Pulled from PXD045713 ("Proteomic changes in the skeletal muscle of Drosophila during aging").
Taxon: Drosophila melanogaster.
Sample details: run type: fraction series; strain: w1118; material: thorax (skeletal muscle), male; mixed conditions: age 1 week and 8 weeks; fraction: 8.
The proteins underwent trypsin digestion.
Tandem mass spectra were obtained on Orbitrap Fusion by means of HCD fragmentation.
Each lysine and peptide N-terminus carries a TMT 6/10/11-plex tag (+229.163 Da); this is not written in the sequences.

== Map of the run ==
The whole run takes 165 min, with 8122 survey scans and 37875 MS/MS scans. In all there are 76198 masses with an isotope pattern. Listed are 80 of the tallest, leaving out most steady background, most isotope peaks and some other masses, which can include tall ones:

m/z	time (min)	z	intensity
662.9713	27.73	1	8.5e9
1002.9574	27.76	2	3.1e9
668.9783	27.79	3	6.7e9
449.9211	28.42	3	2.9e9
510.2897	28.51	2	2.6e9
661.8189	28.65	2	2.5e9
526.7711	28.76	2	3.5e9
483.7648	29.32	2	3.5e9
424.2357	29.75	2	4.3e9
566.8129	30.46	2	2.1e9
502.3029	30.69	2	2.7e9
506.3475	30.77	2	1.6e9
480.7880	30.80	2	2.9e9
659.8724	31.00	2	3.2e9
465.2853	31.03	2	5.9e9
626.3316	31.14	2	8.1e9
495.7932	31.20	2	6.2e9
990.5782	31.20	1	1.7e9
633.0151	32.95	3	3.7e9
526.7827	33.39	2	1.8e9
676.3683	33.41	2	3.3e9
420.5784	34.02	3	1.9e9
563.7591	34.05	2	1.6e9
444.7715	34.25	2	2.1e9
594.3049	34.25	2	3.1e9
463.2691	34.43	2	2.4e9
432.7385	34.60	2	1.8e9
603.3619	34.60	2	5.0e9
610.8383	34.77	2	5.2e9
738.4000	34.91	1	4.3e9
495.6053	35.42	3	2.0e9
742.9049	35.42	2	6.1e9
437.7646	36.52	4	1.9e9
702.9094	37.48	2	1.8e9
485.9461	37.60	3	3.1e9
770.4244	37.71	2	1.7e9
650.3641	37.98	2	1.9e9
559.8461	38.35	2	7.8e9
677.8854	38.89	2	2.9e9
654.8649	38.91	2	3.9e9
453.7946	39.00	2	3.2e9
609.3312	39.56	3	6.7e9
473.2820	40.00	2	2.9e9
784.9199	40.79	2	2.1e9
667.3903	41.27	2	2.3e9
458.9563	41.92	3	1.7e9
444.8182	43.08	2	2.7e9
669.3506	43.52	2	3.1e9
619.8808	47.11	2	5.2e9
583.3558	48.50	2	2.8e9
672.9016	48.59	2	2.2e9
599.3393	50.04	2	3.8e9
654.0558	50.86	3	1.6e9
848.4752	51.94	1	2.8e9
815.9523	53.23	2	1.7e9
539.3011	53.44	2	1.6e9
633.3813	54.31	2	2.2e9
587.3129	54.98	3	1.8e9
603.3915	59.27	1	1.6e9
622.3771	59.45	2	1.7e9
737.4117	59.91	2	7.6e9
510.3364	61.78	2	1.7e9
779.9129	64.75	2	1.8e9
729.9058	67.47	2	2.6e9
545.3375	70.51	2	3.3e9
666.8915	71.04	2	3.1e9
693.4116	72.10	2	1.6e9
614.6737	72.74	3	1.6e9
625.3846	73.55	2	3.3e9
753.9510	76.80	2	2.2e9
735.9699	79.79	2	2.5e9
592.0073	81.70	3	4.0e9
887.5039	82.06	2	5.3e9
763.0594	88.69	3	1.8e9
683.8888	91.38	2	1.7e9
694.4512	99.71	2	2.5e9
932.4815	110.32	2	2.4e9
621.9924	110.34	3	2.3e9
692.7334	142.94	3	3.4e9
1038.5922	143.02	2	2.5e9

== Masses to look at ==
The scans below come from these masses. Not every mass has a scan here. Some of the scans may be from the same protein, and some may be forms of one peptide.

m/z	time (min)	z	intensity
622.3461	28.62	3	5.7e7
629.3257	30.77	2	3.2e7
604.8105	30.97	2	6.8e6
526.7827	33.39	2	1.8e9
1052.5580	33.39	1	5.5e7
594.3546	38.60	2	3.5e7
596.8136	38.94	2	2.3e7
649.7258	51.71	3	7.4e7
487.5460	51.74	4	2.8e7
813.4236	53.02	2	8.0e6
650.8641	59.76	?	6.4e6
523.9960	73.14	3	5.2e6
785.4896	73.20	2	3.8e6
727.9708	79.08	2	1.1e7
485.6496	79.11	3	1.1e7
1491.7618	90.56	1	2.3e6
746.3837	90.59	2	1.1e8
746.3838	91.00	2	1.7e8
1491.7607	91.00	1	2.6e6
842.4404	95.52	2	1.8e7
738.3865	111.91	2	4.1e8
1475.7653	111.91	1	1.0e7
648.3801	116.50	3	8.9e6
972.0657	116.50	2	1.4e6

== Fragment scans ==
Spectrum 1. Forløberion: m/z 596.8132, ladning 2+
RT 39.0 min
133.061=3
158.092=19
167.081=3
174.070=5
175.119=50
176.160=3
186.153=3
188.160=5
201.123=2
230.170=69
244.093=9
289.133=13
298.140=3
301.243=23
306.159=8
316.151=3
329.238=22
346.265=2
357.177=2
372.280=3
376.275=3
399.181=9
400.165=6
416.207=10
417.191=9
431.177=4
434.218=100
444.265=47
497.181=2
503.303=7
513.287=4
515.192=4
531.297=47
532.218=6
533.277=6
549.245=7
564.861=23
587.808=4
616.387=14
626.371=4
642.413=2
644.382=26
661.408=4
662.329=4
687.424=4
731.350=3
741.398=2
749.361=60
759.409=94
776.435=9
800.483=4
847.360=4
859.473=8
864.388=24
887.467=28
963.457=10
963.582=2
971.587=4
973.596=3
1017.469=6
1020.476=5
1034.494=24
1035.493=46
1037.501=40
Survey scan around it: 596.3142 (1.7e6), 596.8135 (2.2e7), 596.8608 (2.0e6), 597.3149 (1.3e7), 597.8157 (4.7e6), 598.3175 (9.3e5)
Possible sequences:
1. VDSIDQMR [confident, 99%]
Source protein: Mitogen-activated protein kinase ERK-A (rl, P40417)
Assignments:
133.061=3 "n/a"
158.092=19 "y1-17"
167.081=3 "n/a"
174.070=5 "n/a"
175.119=50 "y1"
176.160=3 "n/a"
186.153=3 "n/a"
188.160=5 "n/a"
201.123=2 "SI internal"
230.170=69 "intact tag"
244.093=9 "DQ internal"
289.133=13 "y2-17"
298.140=3 "DSI-18 internal"
301.243=23 "a1"
306.159=8 "y2"
316.151=3 "DSI internal"
329.238=22 "b1"
346.265=2 "n/a"
357.177=2 "IDQ internal"
372.280=3 "n/a"
376.275=3 "n/a"
399.181=9 "n/a"
400.165=6 "n/a"
416.207=10 "y3-18"
417.191=9 "y3-17"
431.177=4 "DSID internal"
434.218=100 "y3"
444.265=47 "b2"
497.181=2 "n/a"
503.303=7 "a3"
513.287=4 "b3-18"
515.192=4 "n/a"
531.297=47 "b3"
532.218=6 "y4-17"
533.277=6 "n/a"
549.245=7 "y4"
564.861=23 "n/a"
587.808=4 "precursor-18(2+)"
616.387=14 "a4"
626.371=4 "b4-18"
642.413=2 "n/a"
644.382=26 "b4"
661.408=4 "n/a"
662.329=4 "y5"
687.424=4 "n/a"
731.350=3 "y6-18"
741.398=2 "b5-18"
749.361=60 "y6"
759.409=94 "b5"
776.435=9 "n/a"
800.483=4 "n/a"
847.360=4 "y7-17"
859.473=8 "a6"
864.388=24 "y7"
887.467=28 "b6"
963.457=10 "n/a"
963.582=2 "n/a"
971.587=4 "n/a"
973.596=3 "n/a"
1017.469=6 "n/a"
1020.476=5 "n/a"
1034.494=24 "n/a"
1035.493=46 "n/a"
1037.501=40 "n/a"

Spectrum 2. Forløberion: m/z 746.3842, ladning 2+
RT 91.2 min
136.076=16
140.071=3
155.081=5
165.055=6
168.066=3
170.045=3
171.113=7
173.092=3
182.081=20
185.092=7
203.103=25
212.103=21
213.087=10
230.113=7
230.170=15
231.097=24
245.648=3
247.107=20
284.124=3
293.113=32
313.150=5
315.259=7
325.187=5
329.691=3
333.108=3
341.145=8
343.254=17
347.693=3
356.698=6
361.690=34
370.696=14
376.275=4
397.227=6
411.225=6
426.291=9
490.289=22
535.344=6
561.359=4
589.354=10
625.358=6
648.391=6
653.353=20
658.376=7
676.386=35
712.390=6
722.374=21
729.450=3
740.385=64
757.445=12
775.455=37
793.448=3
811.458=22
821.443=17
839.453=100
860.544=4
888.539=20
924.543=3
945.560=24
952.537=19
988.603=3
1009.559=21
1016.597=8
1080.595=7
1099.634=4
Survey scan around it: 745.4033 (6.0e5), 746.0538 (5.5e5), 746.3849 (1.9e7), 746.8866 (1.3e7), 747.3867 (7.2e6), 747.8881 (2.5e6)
Possible sequences:
1. LM(+15.99)YSVIGATEY [confident, 99%]
Source protein: Z band alternatively spliced PDZ-motif protein 66, isoform E (Zasp66, Q8IQB4)
Assignments:
136.076=16 "Imm-Y"
140.071=3 "n/a"
155.081=5 "AT-18 internal"
165.055=6 "n/a"
168.066=3 "n/a"
170.045=3 "n/a"
171.113=7 "IG internal"
173.092=3 "AT internal"
182.081=20 "y1"
185.092=7 "n/a"
203.103=25 "TE-28 internal"
212.103=21 "GAT-18 internal"
213.087=10 "TE-18 internal"
230.113=7 "GAT internal"
230.170=15 "intact tag"
231.097=24 "TE internal"
245.648=3 "n/a"
247.107=20 "n/a"
284.124=3 "n/a"
293.113=32 "y2-18"
313.150=5 "n/a"
315.259=7 "a1"
325.187=5 "n/a"
329.691=3 "n/a"
333.108=3 "n/a"
341.145=8 "n/a"
343.254=17 "b1"
347.693=3 "n/a"
356.698=6 "n/a"
361.690=34 "n/a"
370.696=14 "n/a"
376.275=4 "n/a"
397.227=6 "n/a"
411.225=6 "n/a"
426.291=9 "b2-64"
490.289=22 "b2"
535.344=6 "n/a"
561.359=4 "n/a"
589.354=10 "b3-64"
625.358=6 "a3"
648.391=6 "n/a"
653.353=20 "b3"
658.376=7 "n/a"
676.386=35 "b4-64"
712.390=6 "a4"
722.374=21 "b4-18"
729.450=3 "n/a"
740.385=64 "b4"
757.445=12 "n/a"
775.455=37 "b5-64"
793.448=3 "n/a"
811.458=22 "a5"
821.443=17 "b5-18"
839.453=100 "b5"
860.544=4 "n/a"
888.539=20 "b6-64"
924.543=3 "a6"
945.560=24 "b7-64"
952.537=19 "b6"
988.603=3 "n/a"
1009.559=21 "b7"
1016.597=8 "b8-64"
1080.595=7 "b8"
1099.634=4 "n/a"

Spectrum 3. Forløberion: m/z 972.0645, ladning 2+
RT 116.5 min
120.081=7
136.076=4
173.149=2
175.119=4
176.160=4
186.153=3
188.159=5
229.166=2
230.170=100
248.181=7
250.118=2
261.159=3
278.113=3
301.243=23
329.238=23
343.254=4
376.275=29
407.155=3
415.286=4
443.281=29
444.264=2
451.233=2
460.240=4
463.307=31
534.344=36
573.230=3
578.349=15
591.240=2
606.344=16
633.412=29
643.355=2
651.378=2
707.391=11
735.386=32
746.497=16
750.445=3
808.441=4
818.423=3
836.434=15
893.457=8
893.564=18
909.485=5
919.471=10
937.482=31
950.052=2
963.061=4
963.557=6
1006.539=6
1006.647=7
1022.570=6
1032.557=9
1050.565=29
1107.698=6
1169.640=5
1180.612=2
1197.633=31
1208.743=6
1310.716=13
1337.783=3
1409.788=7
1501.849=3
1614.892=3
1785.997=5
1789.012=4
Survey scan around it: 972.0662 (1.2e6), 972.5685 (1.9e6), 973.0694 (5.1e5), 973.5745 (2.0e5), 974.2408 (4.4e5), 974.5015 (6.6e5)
Possible sequences:
1. VNYETTLFIVASK [confident, 99%]
Source protein: Glucose-6-phosphate isomerase (Pgi, P52029)
Assignments:
120.081=7 "Imm-F"
136.076=4 "Imm-Y"
173.149=2 "n/a"
175.119=4 "n/a"
176.160=4 "n/a"
186.153=3 "n/a"
188.159=5 "n/a"
229.166=2 "n/a"
230.170=100 "intact tag"
248.181=7 "n/a"
250.118=2 "NY-28 internal"
261.159=3 "LF internal"
278.113=3 "NY internal"
301.243=23 "a1"
329.238=23 "b1"
343.254=4 "n/a"
376.275=29 "y1"
407.155=3 "NYE internal"
415.286=4 "a2"
443.281=29 "b2"
444.264=2 "n/a"
451.233=2 "n/a"
460.240=4 "n/a"
463.307=31 "y2"
534.344=36 "y3"
573.230=3 "n/a"
578.349=15 "a3"
591.240=2 "n/a"
606.344=16 "b3"
633.412=29 "y4"
643.355=2 "n/a"
651.378=2 "n/a"
707.391=11 "a4"
735.386=32 "b4"
746.497=16 "y5"
750.445=3 "n/a"
808.441=4 "a5"
818.423=3 "b5-18"
836.434=15 "b5"
893.457=8 "n/a"
893.564=18 "y6"
909.485=5 "a6"
919.471=10 "b6-18"
937.482=31 "b6"
950.052=2 "n/a"
963.061=4 "precursor-18(2+)"
963.557=6 "precursor-17(2+)"
1006.539=6 "n/a"
1006.647=7 "y7"
1022.570=6 "a7"
1032.557=9 "b7-18"
1050.565=29 "b7"
1107.698=6 "y8"
1169.640=5 "a8"
1180.612=2 "b8-17"
1197.633=31 "b8"
1208.743=6 "y9"
1310.716=13 "b9"
1337.783=3 "y10"
1409.788=7 "b10"
1501.849=3 "n/a"
1614.892=3 "y12"
1785.997=5 "n/a"
1789.012=4 "n/a"

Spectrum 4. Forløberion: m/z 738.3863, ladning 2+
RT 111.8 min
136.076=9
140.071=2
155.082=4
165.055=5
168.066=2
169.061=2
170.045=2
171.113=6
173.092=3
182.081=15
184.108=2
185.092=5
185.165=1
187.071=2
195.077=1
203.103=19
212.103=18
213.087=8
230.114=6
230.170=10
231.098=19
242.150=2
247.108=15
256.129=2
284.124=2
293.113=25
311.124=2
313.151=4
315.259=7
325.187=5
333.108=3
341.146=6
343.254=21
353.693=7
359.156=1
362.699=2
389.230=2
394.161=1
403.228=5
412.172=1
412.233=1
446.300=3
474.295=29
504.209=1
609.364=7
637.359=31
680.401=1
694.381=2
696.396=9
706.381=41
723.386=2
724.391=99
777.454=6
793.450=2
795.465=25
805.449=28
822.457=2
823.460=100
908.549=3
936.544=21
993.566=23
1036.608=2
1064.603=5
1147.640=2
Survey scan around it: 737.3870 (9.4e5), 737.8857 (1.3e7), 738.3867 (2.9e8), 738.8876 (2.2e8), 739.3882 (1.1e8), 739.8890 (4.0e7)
Compared with scan 2, the neutral mass is about 16.00 Da lighter. Recurring here: that scan's b1 and y1. Shifted by that mass: scan 2's b2 to 474.295, b3 to 637.359, b4 to 724.391, b5 to 823.460, b6 to 936.544.
Possible sequences:
1. LMYSVIGATEY [confident, 99%]
Source protein: Z band alternatively spliced PDZ-motif protein 66, isoform E (Zasp66, Q8IQB4)
Assignments:
136.076=9 "Imm-Y"
140.071=2 "n/a"
155.082=4 "AT-18 internal"
165.055=5 "n/a"
168.066=2 "n/a"
169.061=2 "n/a"
170.045=2 "n/a"
171.113=6 "IG internal"
173.092=3 "AT internal"
182.081=15 "y1"
184.108=2 "n/a"
185.092=5 "n/a"
185.165=1 "n/a"
187.071=2 "n/a"
195.077=1 "n/a"
203.103=19 "TE-28 internal"
212.103=18 "GAT-18 internal"
213.087=8 "TE-18 internal"
230.114=6 "GAT internal"
230.170=10 "intact tag"
231.098=19 "TE internal"
242.150=2 "IGA internal"
247.108=15 "n/a"
256.129=2 "n/a"
284.124=2 "n/a"
293.113=25 "y2-18"
311.124=2 "y2"
313.151=4 "n/a"
315.259=7 "a1"
325.187=5 "n/a"
333.108=3 "n/a"
341.146=6 "n/a"
343.254=21 "b1"
353.693=7 "n/a"
359.156=1 "GATE internal"
362.699=2 "n/a"
389.230=2 "n/a"
394.161=1 "y3-18"
403.228=5 "n/a"
412.172=1 "y3"
412.233=1 "n/a"
446.300=3 "a2"
474.295=29 "b2"
504.209=1 "n/a"
609.364=7 "a3"
637.359=31 "b3"
680.401=1 "n/a"
694.381=2 "n/a"
696.396=9 "a4"
706.381=41 "b4-18"
723.386=2 "n/a"
724.391=99 "b4"
777.454=6 "n/a"
793.450=2 "n/a"
795.465=25 "a5"
805.449=28 "b5-18"
822.457=2 "n/a"
823.460=100 "b5"
908.549=3 "a6"
936.544=21 "b6"
993.566=23 "b7"
1036.608=2 "a8"
1064.603=5 "b8"
1147.640=2 "b9-18"

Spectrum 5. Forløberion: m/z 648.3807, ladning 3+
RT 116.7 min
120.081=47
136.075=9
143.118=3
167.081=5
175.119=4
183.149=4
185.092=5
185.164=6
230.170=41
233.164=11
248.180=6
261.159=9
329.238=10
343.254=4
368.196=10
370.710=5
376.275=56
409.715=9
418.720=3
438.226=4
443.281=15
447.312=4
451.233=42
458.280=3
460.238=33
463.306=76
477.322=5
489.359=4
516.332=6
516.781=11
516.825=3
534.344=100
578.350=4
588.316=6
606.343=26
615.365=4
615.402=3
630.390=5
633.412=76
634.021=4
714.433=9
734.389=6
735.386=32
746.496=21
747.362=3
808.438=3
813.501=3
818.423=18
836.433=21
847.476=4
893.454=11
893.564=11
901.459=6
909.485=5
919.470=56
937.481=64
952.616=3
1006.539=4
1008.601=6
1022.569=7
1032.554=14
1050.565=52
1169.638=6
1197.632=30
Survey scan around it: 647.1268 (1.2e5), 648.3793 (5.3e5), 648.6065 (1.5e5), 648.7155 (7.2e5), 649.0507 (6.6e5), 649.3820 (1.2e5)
The same neutral mass as scan 3, at another charge and at about the same time. The peaks in common include scan 3's b7, b8, y1, y2, y3, y4, y5 and y6.
Possible sequences:
1. VNYETTLFIVASK [confident, 99%]
Source protein: Glucose-6-phosphate isomerase (Pgi, P52029)
Assignments:
120.081=47 "Imm-F"
136.075=9 "Imm-Y"
143.118=3 "n/a"
167.081=5 "n/a"
175.119=4 "n/a"
183.149=4 "n/a"
185.092=5 "n/a"
185.164=6 "n/a"
230.170=41 "intact tag"
233.164=11 "LF-28 internal"
248.180=6 "n/a"
261.159=9 "LF internal"
329.238=10 "b1"
343.254=4 "n/a"
368.196=10 "n/a"
370.710=5 "n/a"
376.275=56 "y1"
409.715=9 "n/a"
418.720=3 "n/a"
438.226=4 "n/a"
443.281=15 "b2"
447.312=4 "n/a"
451.233=42 "n/a"
458.280=3 "n/a"
460.238=33 "n/a"
463.306=76 "y2"
477.322=5 "n/a"
489.359=4 "n/a"
516.332=6 "y3-18"
516.781=11 "n/a"
516.825=3 "n/a"
534.344=100 "y3"
578.350=4 "a3"
588.316=6 "n/a"
606.343=26 "b3"
615.365=4 "n/a"
615.402=3 "y4-18"
630.390=5 "n/a"
633.412=76 "y4"
634.021=4 "n/a"
714.433=9 "n/a"
734.389=6 "n/a"
735.386=32 "b4"
746.496=21 "y5"
747.362=3 "n/a"
808.438=3 "a5"
813.501=3 "n/a"
818.423=18 "b5-18"
836.433=21 "b5"
847.476=4 "n/a"
893.454=11 "n/a"
893.564=11 "y6"
901.459=6 "n/a"
909.485=5 "a6"
919.470=56 "b6-18"
937.481=64 "b6"
952.616=3 "n/a"
1006.539=4 "n/a"
1008.601=6 "n/a"
1022.569=7 "a7"
1032.554=14 "b7-18"
1050.565=52 "b7"
1169.638=6 "a8"
1197.632=30 "b8"

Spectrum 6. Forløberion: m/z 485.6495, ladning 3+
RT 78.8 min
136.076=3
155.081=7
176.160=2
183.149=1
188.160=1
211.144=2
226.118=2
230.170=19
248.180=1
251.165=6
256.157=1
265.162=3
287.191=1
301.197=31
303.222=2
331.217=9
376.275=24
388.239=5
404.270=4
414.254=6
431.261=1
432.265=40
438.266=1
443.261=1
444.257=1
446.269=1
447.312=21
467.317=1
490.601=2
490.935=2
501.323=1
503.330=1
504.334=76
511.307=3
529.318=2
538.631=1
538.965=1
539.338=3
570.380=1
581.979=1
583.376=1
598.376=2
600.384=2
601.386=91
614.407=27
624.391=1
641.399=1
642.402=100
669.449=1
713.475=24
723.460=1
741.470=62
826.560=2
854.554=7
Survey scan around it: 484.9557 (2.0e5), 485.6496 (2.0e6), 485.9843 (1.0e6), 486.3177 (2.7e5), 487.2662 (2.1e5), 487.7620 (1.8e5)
Possible sequences:
1. TTPLVLPGAK [confident, 99%]
Source protein: Z band alternatively spliced PDZ-motif protein 66, isoform E (Zasp66, Q8IQB4)
Assignments:
136.076=3 "n/a"
155.081=7 "PG internal"
176.160=2 "n/a"
183.149=1 "PL-28 internal"
188.160=1 "n/a"
211.144=2 "PL internal"
226.118=2 "PGA internal"
230.170=19 "intact tag"
248.180=1 "n/a"
251.165=6 "n/a"
256.157=1 "n/a"
265.162=3 "n/a"
287.191=1 "n/a"
301.197=31 "y4(2+)"
303.222=2 "a1"
331.217=9 "b1"
376.275=24 "y1"
388.239=5 "n/a"
404.270=4 "a2"
414.254=6 "b2-18"
431.261=1 "n/a"
432.265=40 "b2"
438.266=1 "n/a"
443.261=1 "n/a"
444.257=1 "n/a"
446.269=1 "n/a"
447.312=21 "y2"
467.317=1 "n/a"
490.601=2 "n/a"
490.935=2 "n/a"
501.323=1 "a3"
503.330=1 "n/a"
504.334=76 "y3"
511.307=3 "b3-18"
529.318=2 "b3"
538.631=1 "n/a"
538.965=1 "n/a"
539.338=3 "n/a"
570.380=1 "n/a"
581.979=1 "n/a"
583.376=1 "y4-18"
598.376=2 "n/a"
600.384=2 "n/a"
601.386=91 "y4"
614.407=27 "a4"
624.391=1 "b4-18"
641.399=1 "n/a"
642.402=100 "b4"
669.449=1 "n/a"
713.475=24 "a5"
723.460=1 "b5-18"
741.470=62 "b5"
826.560=2 "a6"
854.554=7 "b6"

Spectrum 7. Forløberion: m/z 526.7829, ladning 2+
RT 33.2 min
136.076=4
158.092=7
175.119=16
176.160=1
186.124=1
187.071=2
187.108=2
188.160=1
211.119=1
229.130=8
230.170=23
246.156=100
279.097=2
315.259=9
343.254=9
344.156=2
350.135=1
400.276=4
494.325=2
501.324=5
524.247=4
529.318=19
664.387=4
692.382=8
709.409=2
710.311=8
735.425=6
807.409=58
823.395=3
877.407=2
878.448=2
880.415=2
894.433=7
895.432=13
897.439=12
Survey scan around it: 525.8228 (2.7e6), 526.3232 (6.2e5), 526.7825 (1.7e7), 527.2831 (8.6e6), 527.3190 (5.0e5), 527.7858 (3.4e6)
Possible sequences:
1. IGEYDAR [confident, 99%]
Source protein: Z band alternatively spliced PDZ-motif protein 66, isoform E (Zasp66, Q8IQB4)
Assignments:
136.076=4 "Imm-Y"
158.092=7 "y1-17"
175.119=16 "y1"
176.160=1 "n/a"
186.124=1 "n/a"
187.071=2 "GE internal"
187.108=2 "n/a"
188.160=1 "n/a"
211.119=1 "n/a"
229.130=8 "y2-17"
230.170=23 "intact tag"
246.156=100 "y2"
279.097=2 "YD internal"
315.259=9 "a1"
343.254=9 "b1"
344.156=2 "y3-17"
350.135=1 "GEY internal"
400.276=4 "b2"
494.325=2 "n/a"
501.324=5 "a3"
524.247=4 "y4"
529.318=19 "b3"
664.387=4 "a4"
692.382=8 "b4"
709.409=2 "n/a"
710.311=8 "y6"
735.425=6 "n/a"
807.409=58 "b5"
823.395=3 "n/a"
877.407=2 "n/a"
878.448=2 "b6"
880.415=2 "n/a"
894.433=7 "n/a"
895.432=13 "n/a"
897.439=12 "n/a"

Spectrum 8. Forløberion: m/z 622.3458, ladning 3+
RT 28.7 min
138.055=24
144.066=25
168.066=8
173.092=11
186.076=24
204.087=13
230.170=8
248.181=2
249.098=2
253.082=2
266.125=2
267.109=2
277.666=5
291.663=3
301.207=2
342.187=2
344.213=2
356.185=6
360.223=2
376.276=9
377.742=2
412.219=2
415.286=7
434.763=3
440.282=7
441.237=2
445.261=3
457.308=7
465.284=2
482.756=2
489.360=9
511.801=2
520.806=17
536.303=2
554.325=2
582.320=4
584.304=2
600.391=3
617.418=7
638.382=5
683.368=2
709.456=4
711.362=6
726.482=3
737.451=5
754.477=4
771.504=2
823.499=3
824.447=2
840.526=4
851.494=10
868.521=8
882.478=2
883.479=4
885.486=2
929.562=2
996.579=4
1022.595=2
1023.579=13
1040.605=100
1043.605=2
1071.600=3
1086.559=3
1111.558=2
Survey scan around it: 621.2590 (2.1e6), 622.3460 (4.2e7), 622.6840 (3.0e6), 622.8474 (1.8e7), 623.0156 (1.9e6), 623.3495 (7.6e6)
Possible sequences:
1. NTHELGTEHQIK [confident, 99%]
Source protein: DE-cadherin (shg, Q24298)
Assignments:
138.055=24 "n/a"
144.066=25 "n/a"
168.066=8 "n/a"
173.092=11 "n/a"
186.076=24 "n/a"
204.087=13 "n/a"
230.170=8 "intact tag"
248.181=2 "n/a"
249.098=2 "n/a"
253.082=2 "n/a"
266.125=2 "n/a"
267.109=2 "n/a"
277.666=5 "n/a"
291.663=3 "b3(2+)"
301.207=2 "n/a"
342.187=2 "n/a"
344.213=2 "b1"
356.185=6 "b4(2+)"
360.223=2 "n/a"
376.276=9 "y1"
377.742=2 "y4(2+)"
412.219=2 "n/a"
415.286=7 "n/a"
434.763=3 "n/a"
440.282=7 "n/a"
441.237=2 "b6(2+)"
445.261=3 "b2"
457.308=7 "n/a"
465.284=2 "n/a"
482.756=2 "b7-18(2+)"
489.360=9 "y2"
511.801=2 "n/a"
520.806=17 "n/a"
536.303=2 "n/a"
554.325=2 "a3"
582.320=4 "b3"
584.304=2 "n/a"
600.391=3 "y3-17"
617.418=7 "y3"
638.382=5 "n/a"
683.368=2 "a4"
709.456=4 "n/a"
711.362=6 "b4"
726.482=3 "n/a"
737.451=5 "y4-17"
754.477=4 "y4"
771.504=2 "n/a"
823.499=3 "n/a"
824.447=2 "b5"
840.526=4 "n/a"
851.494=10 "n/a"
868.521=8 "n/a"
882.478=2 "n/a"
883.479=4 "n/a"
885.486=2 "n/a"
929.562=2 "n/a"
996.579=4 "n/a"
1022.595=2 "n/a"
1023.579=13 "y7-18"
1040.605=100 "n/a"
1043.605=2 "n/a"
1071.600=3 "n/a"
1086.559=3 "n/a"
1111.558=2 "b8"

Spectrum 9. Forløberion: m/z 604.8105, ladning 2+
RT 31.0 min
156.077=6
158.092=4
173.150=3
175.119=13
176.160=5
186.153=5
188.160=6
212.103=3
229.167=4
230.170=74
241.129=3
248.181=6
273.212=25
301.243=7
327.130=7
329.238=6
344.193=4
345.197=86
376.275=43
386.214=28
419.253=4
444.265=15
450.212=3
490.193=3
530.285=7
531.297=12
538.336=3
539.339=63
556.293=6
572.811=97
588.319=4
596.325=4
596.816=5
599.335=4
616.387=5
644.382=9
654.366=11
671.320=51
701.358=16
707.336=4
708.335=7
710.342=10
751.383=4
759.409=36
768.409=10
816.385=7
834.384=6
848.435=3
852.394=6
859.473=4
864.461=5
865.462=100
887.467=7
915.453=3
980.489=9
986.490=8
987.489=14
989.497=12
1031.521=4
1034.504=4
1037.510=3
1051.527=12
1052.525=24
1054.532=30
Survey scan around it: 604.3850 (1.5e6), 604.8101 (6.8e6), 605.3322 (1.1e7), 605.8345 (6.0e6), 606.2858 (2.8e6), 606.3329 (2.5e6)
Against scan 1, this peptide measures about 15.99 Da heavier. Shared peaks include that scan's b1, b2, b3, b4, b5, b6 and y1. Moved by the same mass: that scan's y3 to 450.212.
Possible sequences:
1. VDSIDQM(+15.99)R [fairly confident, 90%]
Source protein: Mitogen-activated protein kinase ERK-A (rl, P40417)
Assignments:
156.077=6 "n/a"
158.092=4 "y1-17"
173.150=3 "n/a"
175.119=13 "y1"
176.160=5 "n/a"
186.153=5 "n/a"
188.160=6 "n/a"
212.103=3 "n/a"
229.167=4 "n/a"
230.170=74 "intact tag"
241.129=3 "n/a"
248.181=6 "n/a"
273.212=25 "n/a"
301.243=7 "a1"
327.130=7 "n/a"
329.238=6 "b1"
344.193=4 "n/a"
345.197=86 "n/a"
376.275=43 "n/a"
386.214=28 "y3-64"
419.253=4 "n/a"
444.265=15 "b2"
450.212=3 "y3"
490.193=3 "n/a"
530.285=7 "n/a"
531.297=12 "b3"
538.336=3 "n/a"
539.339=63 "n/a"
556.293=6 "n/a"
572.811=97 "precursor-64(2+)"
588.319=4 "n/a"
596.325=4 "n/a"
596.816=5 "n/a"
599.335=4 "n/a"
616.387=5 "a4"
644.382=9 "b4"
654.366=11 "n/a"
671.320=51 "n/a"
701.358=16 "y6-64"
707.336=4 "n/a"
708.335=7 "n/a"
710.342=10 "n/a"
751.383=4 "n/a"
759.409=36 "b5"
768.409=10 "n/a"
816.385=7 "y7-64"
834.384=6 "n/a"
848.435=3 "n/a"
852.394=6 "n/a"
859.473=4 "a6"
864.461=5 "n/a"
865.462=100 "n/a"
887.467=7 "b6"
915.453=3 "n/a"
980.489=9 "n/a"
986.490=8 "n/a"
987.489=14 "n/a"
989.497=12 "n/a"
1031.521=4 "n/a"
1034.504=4 "b7"
1037.510=3 "n/a"
1051.527=12 "n/a"
1052.525=24 "n/a"
1054.532=30 "n/a"

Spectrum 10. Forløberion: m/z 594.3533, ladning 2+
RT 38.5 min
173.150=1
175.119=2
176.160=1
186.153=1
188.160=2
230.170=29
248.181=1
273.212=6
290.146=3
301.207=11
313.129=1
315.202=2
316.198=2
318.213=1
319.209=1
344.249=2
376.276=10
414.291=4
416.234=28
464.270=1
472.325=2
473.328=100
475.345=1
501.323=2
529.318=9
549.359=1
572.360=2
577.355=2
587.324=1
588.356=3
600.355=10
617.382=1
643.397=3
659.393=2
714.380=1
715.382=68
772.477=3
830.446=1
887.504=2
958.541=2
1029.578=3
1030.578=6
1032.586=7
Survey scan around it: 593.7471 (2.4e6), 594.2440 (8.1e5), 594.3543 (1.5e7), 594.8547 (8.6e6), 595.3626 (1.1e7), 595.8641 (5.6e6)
Possible sequences:
1. ADLADPK [fairly confident, 90%]
Source protein: MAP/microtubule affinity-regulating kinase 3 (par-1, A1ZBL9)
Assignments:
173.150=1 "n/a"
175.119=2 "n/a"
176.160=1 "n/a"
186.153=1 "n/a"
188.160=2 "n/a"
230.170=29 "intact tag"
248.181=1 "n/a"
273.212=6 "a1"
290.146=3 "n/a"
301.207=11 "b1"
313.129=1 "n/a"
315.202=2 "n/a"
316.198=2 "n/a"
318.213=1 "n/a"
319.209=1 "n/a"
344.249=2 "n/a"
376.276=10 "y1"
414.291=4 "n/a"
416.234=28 "b2"
464.270=1 "n/a"
472.325=2 "n/a"
473.328=100 "y2"
475.345=1 "n/a"
501.323=2 "a3"
529.318=9 "b3"
549.359=1 "n/a"
572.360=2 "a4"
577.355=2 "n/a"
587.324=1 "n/a"
588.356=3 "y3"
600.355=10 "b4"
617.382=1 "n/a"
643.397=3 "n/a"
659.393=2 "y4"
714.380=1 "n/a"
715.382=68 "b5"
772.477=3 "y5"
830.446=1 "n/a"
887.504=2 "y6"
958.541=2 "n/a"
1029.578=3 "n/a"
1030.578=6 "n/a"
1032.586=7 "n/a"

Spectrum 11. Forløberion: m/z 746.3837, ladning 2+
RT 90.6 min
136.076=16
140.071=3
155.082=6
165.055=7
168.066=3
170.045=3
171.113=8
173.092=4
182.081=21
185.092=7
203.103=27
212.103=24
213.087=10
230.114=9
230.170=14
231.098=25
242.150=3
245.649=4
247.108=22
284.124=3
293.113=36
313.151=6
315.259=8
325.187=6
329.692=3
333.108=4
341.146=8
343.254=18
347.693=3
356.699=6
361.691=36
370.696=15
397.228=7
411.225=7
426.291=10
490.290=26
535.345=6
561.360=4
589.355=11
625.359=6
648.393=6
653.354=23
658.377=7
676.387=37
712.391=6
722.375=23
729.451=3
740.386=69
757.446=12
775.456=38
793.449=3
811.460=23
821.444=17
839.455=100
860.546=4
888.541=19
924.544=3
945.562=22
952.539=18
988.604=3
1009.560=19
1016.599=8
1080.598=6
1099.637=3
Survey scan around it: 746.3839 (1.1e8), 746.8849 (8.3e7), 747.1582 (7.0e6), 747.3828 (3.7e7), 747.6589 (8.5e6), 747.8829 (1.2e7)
The same precursor as scan 2. Shared peaks include scan 2's b2, b3, b4, b5, b6, b7, b8 and y1.
Possible sequences:
1. LM(+15.99)YSVIGATEY [confident, 99%]
Source protein: Z band alternatively spliced PDZ-motif protein 66, isoform E (Zasp66, Q8IQB4)
Assignments:
136.076=16 "Imm-Y"
140.071=3 "n/a"
155.082=6 "AT-18 internal"
165.055=7 "n/a"
168.066=3 "n/a"
170.045=3 "n/a"
171.113=8 "IG internal"
173.092=4 "AT internal"
182.081=21 "y1"
185.092=7 "n/a"
203.103=27 "TE-28 internal"
212.103=24 "GAT-18 internal"
213.087=10 "TE-18 internal"
230.114=9 "GAT internal"
230.170=14 "intact tag"
231.098=25 "TE internal"
242.150=3 "IGA internal"
245.649=4 "n/a"
247.108=22 "n/a"
284.124=3 "n/a"
293.113=36 "y2-18"
313.151=6 "n/a"
315.259=8 "a1"
325.187=6 "n/a"
329.692=3 "n/a"
333.108=4 "n/a"
341.146=8 "n/a"
343.254=18 "b1"
347.693=3 "n/a"
356.699=6 "n/a"
361.691=36 "n/a"
370.696=15 "n/a"
397.228=7 "n/a"
411.225=7 "n/a"
426.291=10 "b2-64"
490.290=26 "b2"
535.345=6 "n/a"
561.360=4 "n/a"
589.355=11 "b3-64"
625.359=6 "a3"
648.393=6 "n/a"
653.354=23 "b3"
658.377=7 "n/a"
676.387=37 "b4-64"
712.391=6 "a4"
722.375=23 "b4-18"
729.451=3 "n/a"
740.386=69 "b4"
757.446=12 "n/a"
775.456=38 "b5-64"
793.449=3 "n/a"
811.460=23 "a5"
821.444=17 "b5-18"
839.455=100 "b5"
860.546=4 "n/a"
888.541=19 "b6-64"
924.544=3 "a6"
945.562=22 "b7-64"
952.539=18 "b6"
988.604=3 "n/a"
1009.560=19 "b7"
1016.599=8 "b8-64"
1080.598=6 "b8"
1099.637=3 "n/a"

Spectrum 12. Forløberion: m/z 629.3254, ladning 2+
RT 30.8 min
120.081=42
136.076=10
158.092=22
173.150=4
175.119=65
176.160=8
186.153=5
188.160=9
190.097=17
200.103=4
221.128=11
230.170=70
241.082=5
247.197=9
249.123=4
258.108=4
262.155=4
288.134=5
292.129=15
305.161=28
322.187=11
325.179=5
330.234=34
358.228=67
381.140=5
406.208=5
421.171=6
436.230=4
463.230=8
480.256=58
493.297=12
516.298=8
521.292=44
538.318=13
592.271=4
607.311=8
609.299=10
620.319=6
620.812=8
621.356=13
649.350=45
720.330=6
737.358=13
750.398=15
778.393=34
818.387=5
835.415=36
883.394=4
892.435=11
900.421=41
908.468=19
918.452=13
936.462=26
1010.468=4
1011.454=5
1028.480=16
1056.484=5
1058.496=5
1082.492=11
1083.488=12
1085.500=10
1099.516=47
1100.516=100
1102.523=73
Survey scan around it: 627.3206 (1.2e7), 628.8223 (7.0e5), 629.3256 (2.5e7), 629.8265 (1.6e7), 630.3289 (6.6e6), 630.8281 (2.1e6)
Possible sequences:
1. QYQEGTFR [confident, 99%]
Source protein: Phospholipase A2 (sPLA2, Q6AWR6)
Assignments:
120.081=42 "Imm-F"
136.076=10 "Imm-Y"
158.092=22 "y1-17"
173.150=4 "n/a"
175.119=65 "y1"
176.160=8 "n/a"
186.153=5 "n/a"
188.160=9 "n/a"
190.097=17 "n/a"
200.103=4 "n/a"
221.128=11 "TF-28 internal"
230.170=70 "intact tag"
241.082=5 "n/a"
247.197=9 "n/a"
249.123=4 "TF internal"
258.108=4 "QE internal"
262.155=4 "n/a"
288.134=5 "n/a"
292.129=15 "YQ internal"
305.161=28 "y2-17"
322.187=11 "y2"
325.179=5 "n/a"
330.234=34 "a1"
358.228=67 "b1"
381.140=5 "n/a"
406.208=5 "y3-17"
421.171=6 "YQE internal"
436.230=4 "n/a"
463.230=8 "y4-17"
480.256=58 "y4"
493.297=12 "a2"
516.298=8 "n/a"
521.292=44 "b2"
538.318=13 "n/a"
592.271=4 "y5-17"
607.311=8 "n/a"
609.299=10 "y5"
620.319=6 "precursor-18(2+)"
620.812=8 "precursor-17(2+)"
621.356=13 "a3"
649.350=45 "b3"
720.330=6 "y6-17"
737.358=13 "y6"
750.398=15 "a4"
778.393=34 "b4"
818.387=5 "b5-17"
835.415=36 "b5"
883.394=4 "y7-17"
892.435=11 "n/a"
900.421=41 "y7"
908.468=19 "a6"
918.452=13 "b6-18"
936.462=26 "b6"
1010.468=4 "n/a"
1011.454=5 "n/a"
1028.480=16 "n/a"
1056.484=5 "n/a"
1058.496=5 "n/a"
1082.492=11 "n/a"
1083.488=12 "n/a"
1085.500=10 "n/a"
1099.516=47 "n/a"
1100.516=100 "n/a"
1102.523=73 "n/a"

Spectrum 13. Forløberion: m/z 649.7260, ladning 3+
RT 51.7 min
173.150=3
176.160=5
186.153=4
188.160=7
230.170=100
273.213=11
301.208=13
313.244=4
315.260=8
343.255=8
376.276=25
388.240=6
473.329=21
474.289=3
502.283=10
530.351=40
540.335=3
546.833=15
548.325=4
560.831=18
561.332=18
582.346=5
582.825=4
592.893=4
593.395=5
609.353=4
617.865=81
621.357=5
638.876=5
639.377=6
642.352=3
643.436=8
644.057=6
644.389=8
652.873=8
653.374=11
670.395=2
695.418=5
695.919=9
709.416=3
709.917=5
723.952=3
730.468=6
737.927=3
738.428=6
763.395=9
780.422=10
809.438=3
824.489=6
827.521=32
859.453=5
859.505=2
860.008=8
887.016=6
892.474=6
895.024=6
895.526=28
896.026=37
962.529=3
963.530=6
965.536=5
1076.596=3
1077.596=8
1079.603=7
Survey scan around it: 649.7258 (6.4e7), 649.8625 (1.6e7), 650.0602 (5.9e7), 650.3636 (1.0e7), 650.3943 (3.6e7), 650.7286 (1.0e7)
Possible sequences:
1. ASNFNKPSIGPK [confident, 99%]
Source protein: Transgelin (Chd64, Q9VZI1)
Assignments:
173.150=3 "n/a"
176.160=5 "n/a"
186.153=4 "n/a"
188.160=7 "n/a"
230.170=100 "intact tag"
273.213=11 "a1"
301.208=13 "b1"
313.244=4 "n/a"
315.260=8 "n/a"
343.255=8 "n/a"
376.276=25 "y1"
388.240=6 "b2"
473.329=21 "y2"
474.289=3 "a3"
502.283=10 "b3"
530.351=40 "y3"
540.335=3 "n/a"
546.833=15 "n/a"
548.325=4 "n/a"
560.831=18 "b6(2+)"
561.332=18 "b6(2+) M+1"
582.346=5 "n/a"
582.825=4 "n/a"
592.893=4 "y7(2+)"
593.395=5 "y7(2+) M+1"
609.353=4 "b7(2+)"
617.865=81 "n/a"
621.357=5 "n/a"
638.876=5 "n/a"
639.377=6 "n/a"
642.352=3 "n/a"
643.436=8 "y4"
644.057=6 "precursor-17(3+)"
644.389=8 "precursor-17(3+) M+1"
652.873=8 "b8(2+)"
653.374=11 "b8(2+) M+1"
670.395=2 "n/a"
695.418=5 "n/a"
695.919=9 "n/a"
709.416=3 "b9(2+)"
709.917=5 "n/a"
723.952=3 "n/a"
730.468=6 "y5"
737.927=3 "b10(2+)"
738.428=6 "n/a"
763.395=9 "b5"
780.422=10 "n/a"
809.438=3 "n/a"
824.489=6 "n/a"
827.521=32 "y6"
859.453=5 "n/a"
859.505=2 "n/a"
860.008=8 "n/a"
887.016=6 "n/a"
892.474=6 "n/a"
895.024=6 "n/a"
895.526=28 "n/a"
896.026=37 "n/a"
962.529=3 "n/a"
963.530=6 "n/a"
965.536=5 "n/a"
1076.596=3 "n/a"
1077.596=8 "n/a"
1079.603=7 "n/a"

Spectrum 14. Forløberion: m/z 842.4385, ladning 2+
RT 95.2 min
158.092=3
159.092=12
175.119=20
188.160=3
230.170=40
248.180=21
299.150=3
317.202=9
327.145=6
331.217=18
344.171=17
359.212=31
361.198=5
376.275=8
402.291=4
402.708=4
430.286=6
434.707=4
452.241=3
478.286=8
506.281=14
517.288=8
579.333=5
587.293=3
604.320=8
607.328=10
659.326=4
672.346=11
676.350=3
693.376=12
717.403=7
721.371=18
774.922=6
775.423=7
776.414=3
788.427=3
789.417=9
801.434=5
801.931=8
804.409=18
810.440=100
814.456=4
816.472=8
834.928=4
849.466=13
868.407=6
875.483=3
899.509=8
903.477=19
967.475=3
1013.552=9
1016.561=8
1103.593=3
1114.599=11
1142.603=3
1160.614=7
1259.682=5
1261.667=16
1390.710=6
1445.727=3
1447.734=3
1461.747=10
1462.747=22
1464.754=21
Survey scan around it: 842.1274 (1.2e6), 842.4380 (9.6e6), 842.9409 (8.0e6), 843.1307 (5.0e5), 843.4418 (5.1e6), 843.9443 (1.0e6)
Possible sequences:
1. EFTNM(+15.99)VISGVWR [confident, 99%]
Source protein: Glucose-6-phosphate isomerase (Pgi, P52029)
Assignments:
158.092=3 "y1-17"
159.092=12 "Imm-W"
175.119=20 "y1"
188.160=3 "n/a"
230.170=40 "intact tag"
248.180=21 "n/a"
299.150=3 "n/a"
317.202=9 "n/a"
327.145=6 "n/a"
331.217=18 "a1"
344.171=17 "y2-17"
359.212=31 "b1"
361.198=5 "y2"
376.275=8 "n/a"
402.291=4 "n/a"
402.708=4 "n/a"
430.286=6 "n/a"
434.707=4 "n/a"
452.241=3 "n/a"
478.286=8 "a2"
506.281=14 "b2"
517.288=8 "y4"
579.333=5 "a3"
587.293=3 "y5-17"
604.320=8 "y5"
607.328=10 "b3"
659.326=4 "n/a"
672.346=11 "n/a"
676.350=3 "n/a"
693.376=12 "a4"
717.403=7 "y6"
721.371=18 "b4"
774.922=6 "n/a"
775.423=7 "n/a"
776.414=3 "n/a"
788.427=3 "n/a"
789.417=9 "n/a"
801.434=5 "n/a"
801.931=8 "n/a"
804.409=18 "b5-64"
810.440=100 "precursor-64(2+)"
814.456=4 "n/a"
816.472=8 "y7"
834.928=4 "n/a"
849.466=13 "n/a"
868.407=6 "b5"
875.483=3 "n/a"
899.509=8 "y8-64"
903.477=19 "b6-64"
967.475=3 "b6"
1013.552=9 "y9-64"
1016.561=8 "b7-64"
1103.593=3 "b8-64"
1114.599=11 "y10-64"
1142.603=3 "n/a"
1160.614=7 "b9-64"
1259.682=5 "b10-64"
1261.667=16 "y11-64"
1390.710=6 "n/a"
1445.727=3 "n/a"
1447.734=3 "n/a"
1461.747=10 "n/a"
1462.747=22 "n/a"
1464.754=21 "n/a"

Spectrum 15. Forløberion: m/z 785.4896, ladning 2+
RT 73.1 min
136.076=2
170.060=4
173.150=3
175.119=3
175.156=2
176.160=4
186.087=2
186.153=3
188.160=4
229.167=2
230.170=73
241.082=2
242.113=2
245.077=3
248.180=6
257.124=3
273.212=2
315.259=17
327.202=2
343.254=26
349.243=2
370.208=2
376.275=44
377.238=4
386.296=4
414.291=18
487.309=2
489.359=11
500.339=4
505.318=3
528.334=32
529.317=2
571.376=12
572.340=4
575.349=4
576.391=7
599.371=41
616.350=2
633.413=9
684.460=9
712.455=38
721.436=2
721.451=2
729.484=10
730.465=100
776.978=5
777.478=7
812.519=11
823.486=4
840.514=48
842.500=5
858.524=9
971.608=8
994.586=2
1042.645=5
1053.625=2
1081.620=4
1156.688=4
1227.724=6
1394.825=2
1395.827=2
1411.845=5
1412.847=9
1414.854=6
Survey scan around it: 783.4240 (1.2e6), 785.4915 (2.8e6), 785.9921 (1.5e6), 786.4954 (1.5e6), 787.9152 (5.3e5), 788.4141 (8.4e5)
Possible sequences:
1. LANALQPGSIK [confident, 99%]
Source protein: Transgelin (Chd64, Q9VZI1)
Assignments:
136.076=2 "n/a"
170.060=4 "n/a"
173.150=3 "n/a"
175.119=3 "n/a"
175.156=2 "n/a"
176.160=4 "n/a"
186.087=2 "AN internal"
186.153=3 "n/a"
188.160=4 "n/a"
229.167=2 "n/a"
230.170=73 "intact tag"
241.082=2 "n/a"
242.113=2 "PGS internal"
245.077=3 "n/a"
248.180=6 "n/a"
257.124=3 "ANA internal"
273.212=2 "n/a"
315.259=17 "a1"
327.202=2 "n/a"
343.254=26 "b1"
349.243=2 "n/a"
370.208=2 "ANAL internal"
376.275=44 "y1"
377.238=4 "n/a"
386.296=4 "a2"
414.291=18 "b2"
487.309=2 "n/a"
489.359=11 "y2"
500.339=4 "a3"
505.318=3 "n/a"
528.334=32 "b3"
529.317=2 "n/a"
571.376=12 "a4"
572.340=4 "n/a"
575.349=4 "n/a"
576.391=7 "y3"
599.371=41 "b4"
616.350=2 "n/a"
633.413=9 "y4"
684.460=9 "a5"
712.455=38 "b5"
721.436=2 "n/a"
721.451=2 "n/a"
729.484=10 "n/a"
730.465=100 "y5"
776.978=5 "precursor-17(2+)"
777.478=7 "precursor-17(2+) M+1"
812.519=11 "a6"
823.486=4 "b6-17"
840.514=48 "b6"
842.500=5 "n/a"
858.524=9 "y6"
971.608=8 "y7"
994.586=2 "b8"
1042.645=5 "y8"
1053.625=2 "a9"
1081.620=4 "b9"
1156.688=4 "y9"
1227.724=6 "y10"
1394.825=2 "n/a"
1395.827=2 "n/a"
1411.845=5 "n/a"
1412.847=9 "n/a"
1414.854=6 "n/a"

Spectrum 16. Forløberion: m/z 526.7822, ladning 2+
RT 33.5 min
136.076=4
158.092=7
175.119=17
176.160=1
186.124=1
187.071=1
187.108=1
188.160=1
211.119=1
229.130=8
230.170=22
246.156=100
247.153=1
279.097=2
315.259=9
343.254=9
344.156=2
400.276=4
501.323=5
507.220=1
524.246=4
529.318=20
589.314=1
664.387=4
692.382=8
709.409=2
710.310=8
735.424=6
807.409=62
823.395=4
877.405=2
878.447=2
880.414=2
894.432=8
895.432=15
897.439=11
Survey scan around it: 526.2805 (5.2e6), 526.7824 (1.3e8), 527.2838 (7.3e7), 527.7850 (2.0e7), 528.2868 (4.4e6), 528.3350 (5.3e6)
Same precursor as scan 7 and at about the same time. Shared peaks include that scan's b3, b4, b5, b6, y1, y2, y4 and y6.
Possible sequences:
1. IGEYDAR [confident, 99%]
Source protein: Z band alternatively spliced PDZ-motif protein 66, isoform E (Zasp66, Q8IQB4)
Assignments:
136.076=4 "Imm-Y"
158.092=7 "y1-17"
175.119=17 "y1"
176.160=1 "n/a"
186.124=1 "n/a"
187.071=1 "GE internal"
187.108=1 "n/a"
188.160=1 "n/a"
211.119=1 "n/a"
229.130=8 "y2-17"
230.170=22 "intact tag"
246.156=100 "y2"
247.153=1 "n/a"
279.097=2 "YD internal"
315.259=9 "a1"
343.254=9 "b1"
344.156=2 "y3-17"
400.276=4 "b2"
501.323=5 "a3"
507.220=1 "y4-17"
524.246=4 "y4"
529.318=20 "b3"
589.314=1 "n/a"
664.387=4 "a4"
692.382=8 "b4"
709.409=2 "n/a"
710.310=8 "y6"
735.424=6 "n/a"
807.409=62 "b5"
823.395=4 "n/a"
877.405=2 "n/a"
878.447=2 "b6"
880.414=2 "n/a"
894.432=8 "n/a"
895.432=15 "n/a"
897.439=11 "n/a"

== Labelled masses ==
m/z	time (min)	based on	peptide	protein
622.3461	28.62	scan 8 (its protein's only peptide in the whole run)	NTHELGTEHQIK	shg (rests on one peptide)
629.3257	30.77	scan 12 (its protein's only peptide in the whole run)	QYQEGTFR	sPLA2 (rests on one peptide)
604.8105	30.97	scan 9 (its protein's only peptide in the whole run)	VDSIDQM(+15.99)R	rl (rests on one peptide)
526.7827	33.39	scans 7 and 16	IGEYDAR	Zasp66
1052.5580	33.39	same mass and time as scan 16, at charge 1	IGEYDAR	Zasp66
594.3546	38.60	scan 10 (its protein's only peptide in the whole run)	ADLADPK	par-1 (rests on one peptide)
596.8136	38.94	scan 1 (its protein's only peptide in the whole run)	VDSIDQMR	rl (rests on one peptide)
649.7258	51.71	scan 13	ASNFNKPSIGPK	Chd64
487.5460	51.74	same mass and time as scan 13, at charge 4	ASNFNKPSIGPK	Chd64
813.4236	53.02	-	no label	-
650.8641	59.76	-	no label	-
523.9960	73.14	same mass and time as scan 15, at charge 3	LANALQPGSIK	Chd64
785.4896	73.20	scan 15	LANALQPGSIK	Chd64
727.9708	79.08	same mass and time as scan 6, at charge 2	TTPLVLPGAK	Zasp66
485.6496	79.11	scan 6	TTPLVLPGAK	Zasp66
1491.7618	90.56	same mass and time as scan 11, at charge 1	LM(+15.99)YSVIGATEY	Zasp66
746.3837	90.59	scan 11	LM(+15.99)YSVIGATEY	Zasp66
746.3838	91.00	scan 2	LM(+15.99)YSVIGATEY	Zasp66
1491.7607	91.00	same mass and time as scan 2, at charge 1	LM(+15.99)YSVIGATEY	Zasp66
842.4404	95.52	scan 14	EFTNM(+15.99)VISGVWR	Pgi
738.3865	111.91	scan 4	LMYSVIGATEY	Zasp66
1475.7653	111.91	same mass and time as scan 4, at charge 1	LMYSVIGATEY	Zasp66
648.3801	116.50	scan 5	VNYETTLFIVASK	Pgi
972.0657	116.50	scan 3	VNYETTLFIVASK	Pgi

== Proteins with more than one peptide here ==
- Scans 2, 4, 6, 7, 11 and 16: 3 peptides of Z band alternatively spliced PDZ-motif protein 66, isoform E (Zasp66, Q8IQB4). These scans cover residues 87-93, 222-231 and 420-430 of its 430 residues.
- Scans 3, 5 and 14: 2 peptides of Glucose-6-phosphate isomerase (Pgi, P52029). These scans cover residues 136-147 and 203-215 of its 558 residues.
- Scans 13 and 15: 2 peptides of Transgelin (Chd64, Q9VZI1). These scans cover residues 65-75 and 133-144 of its 188 residues.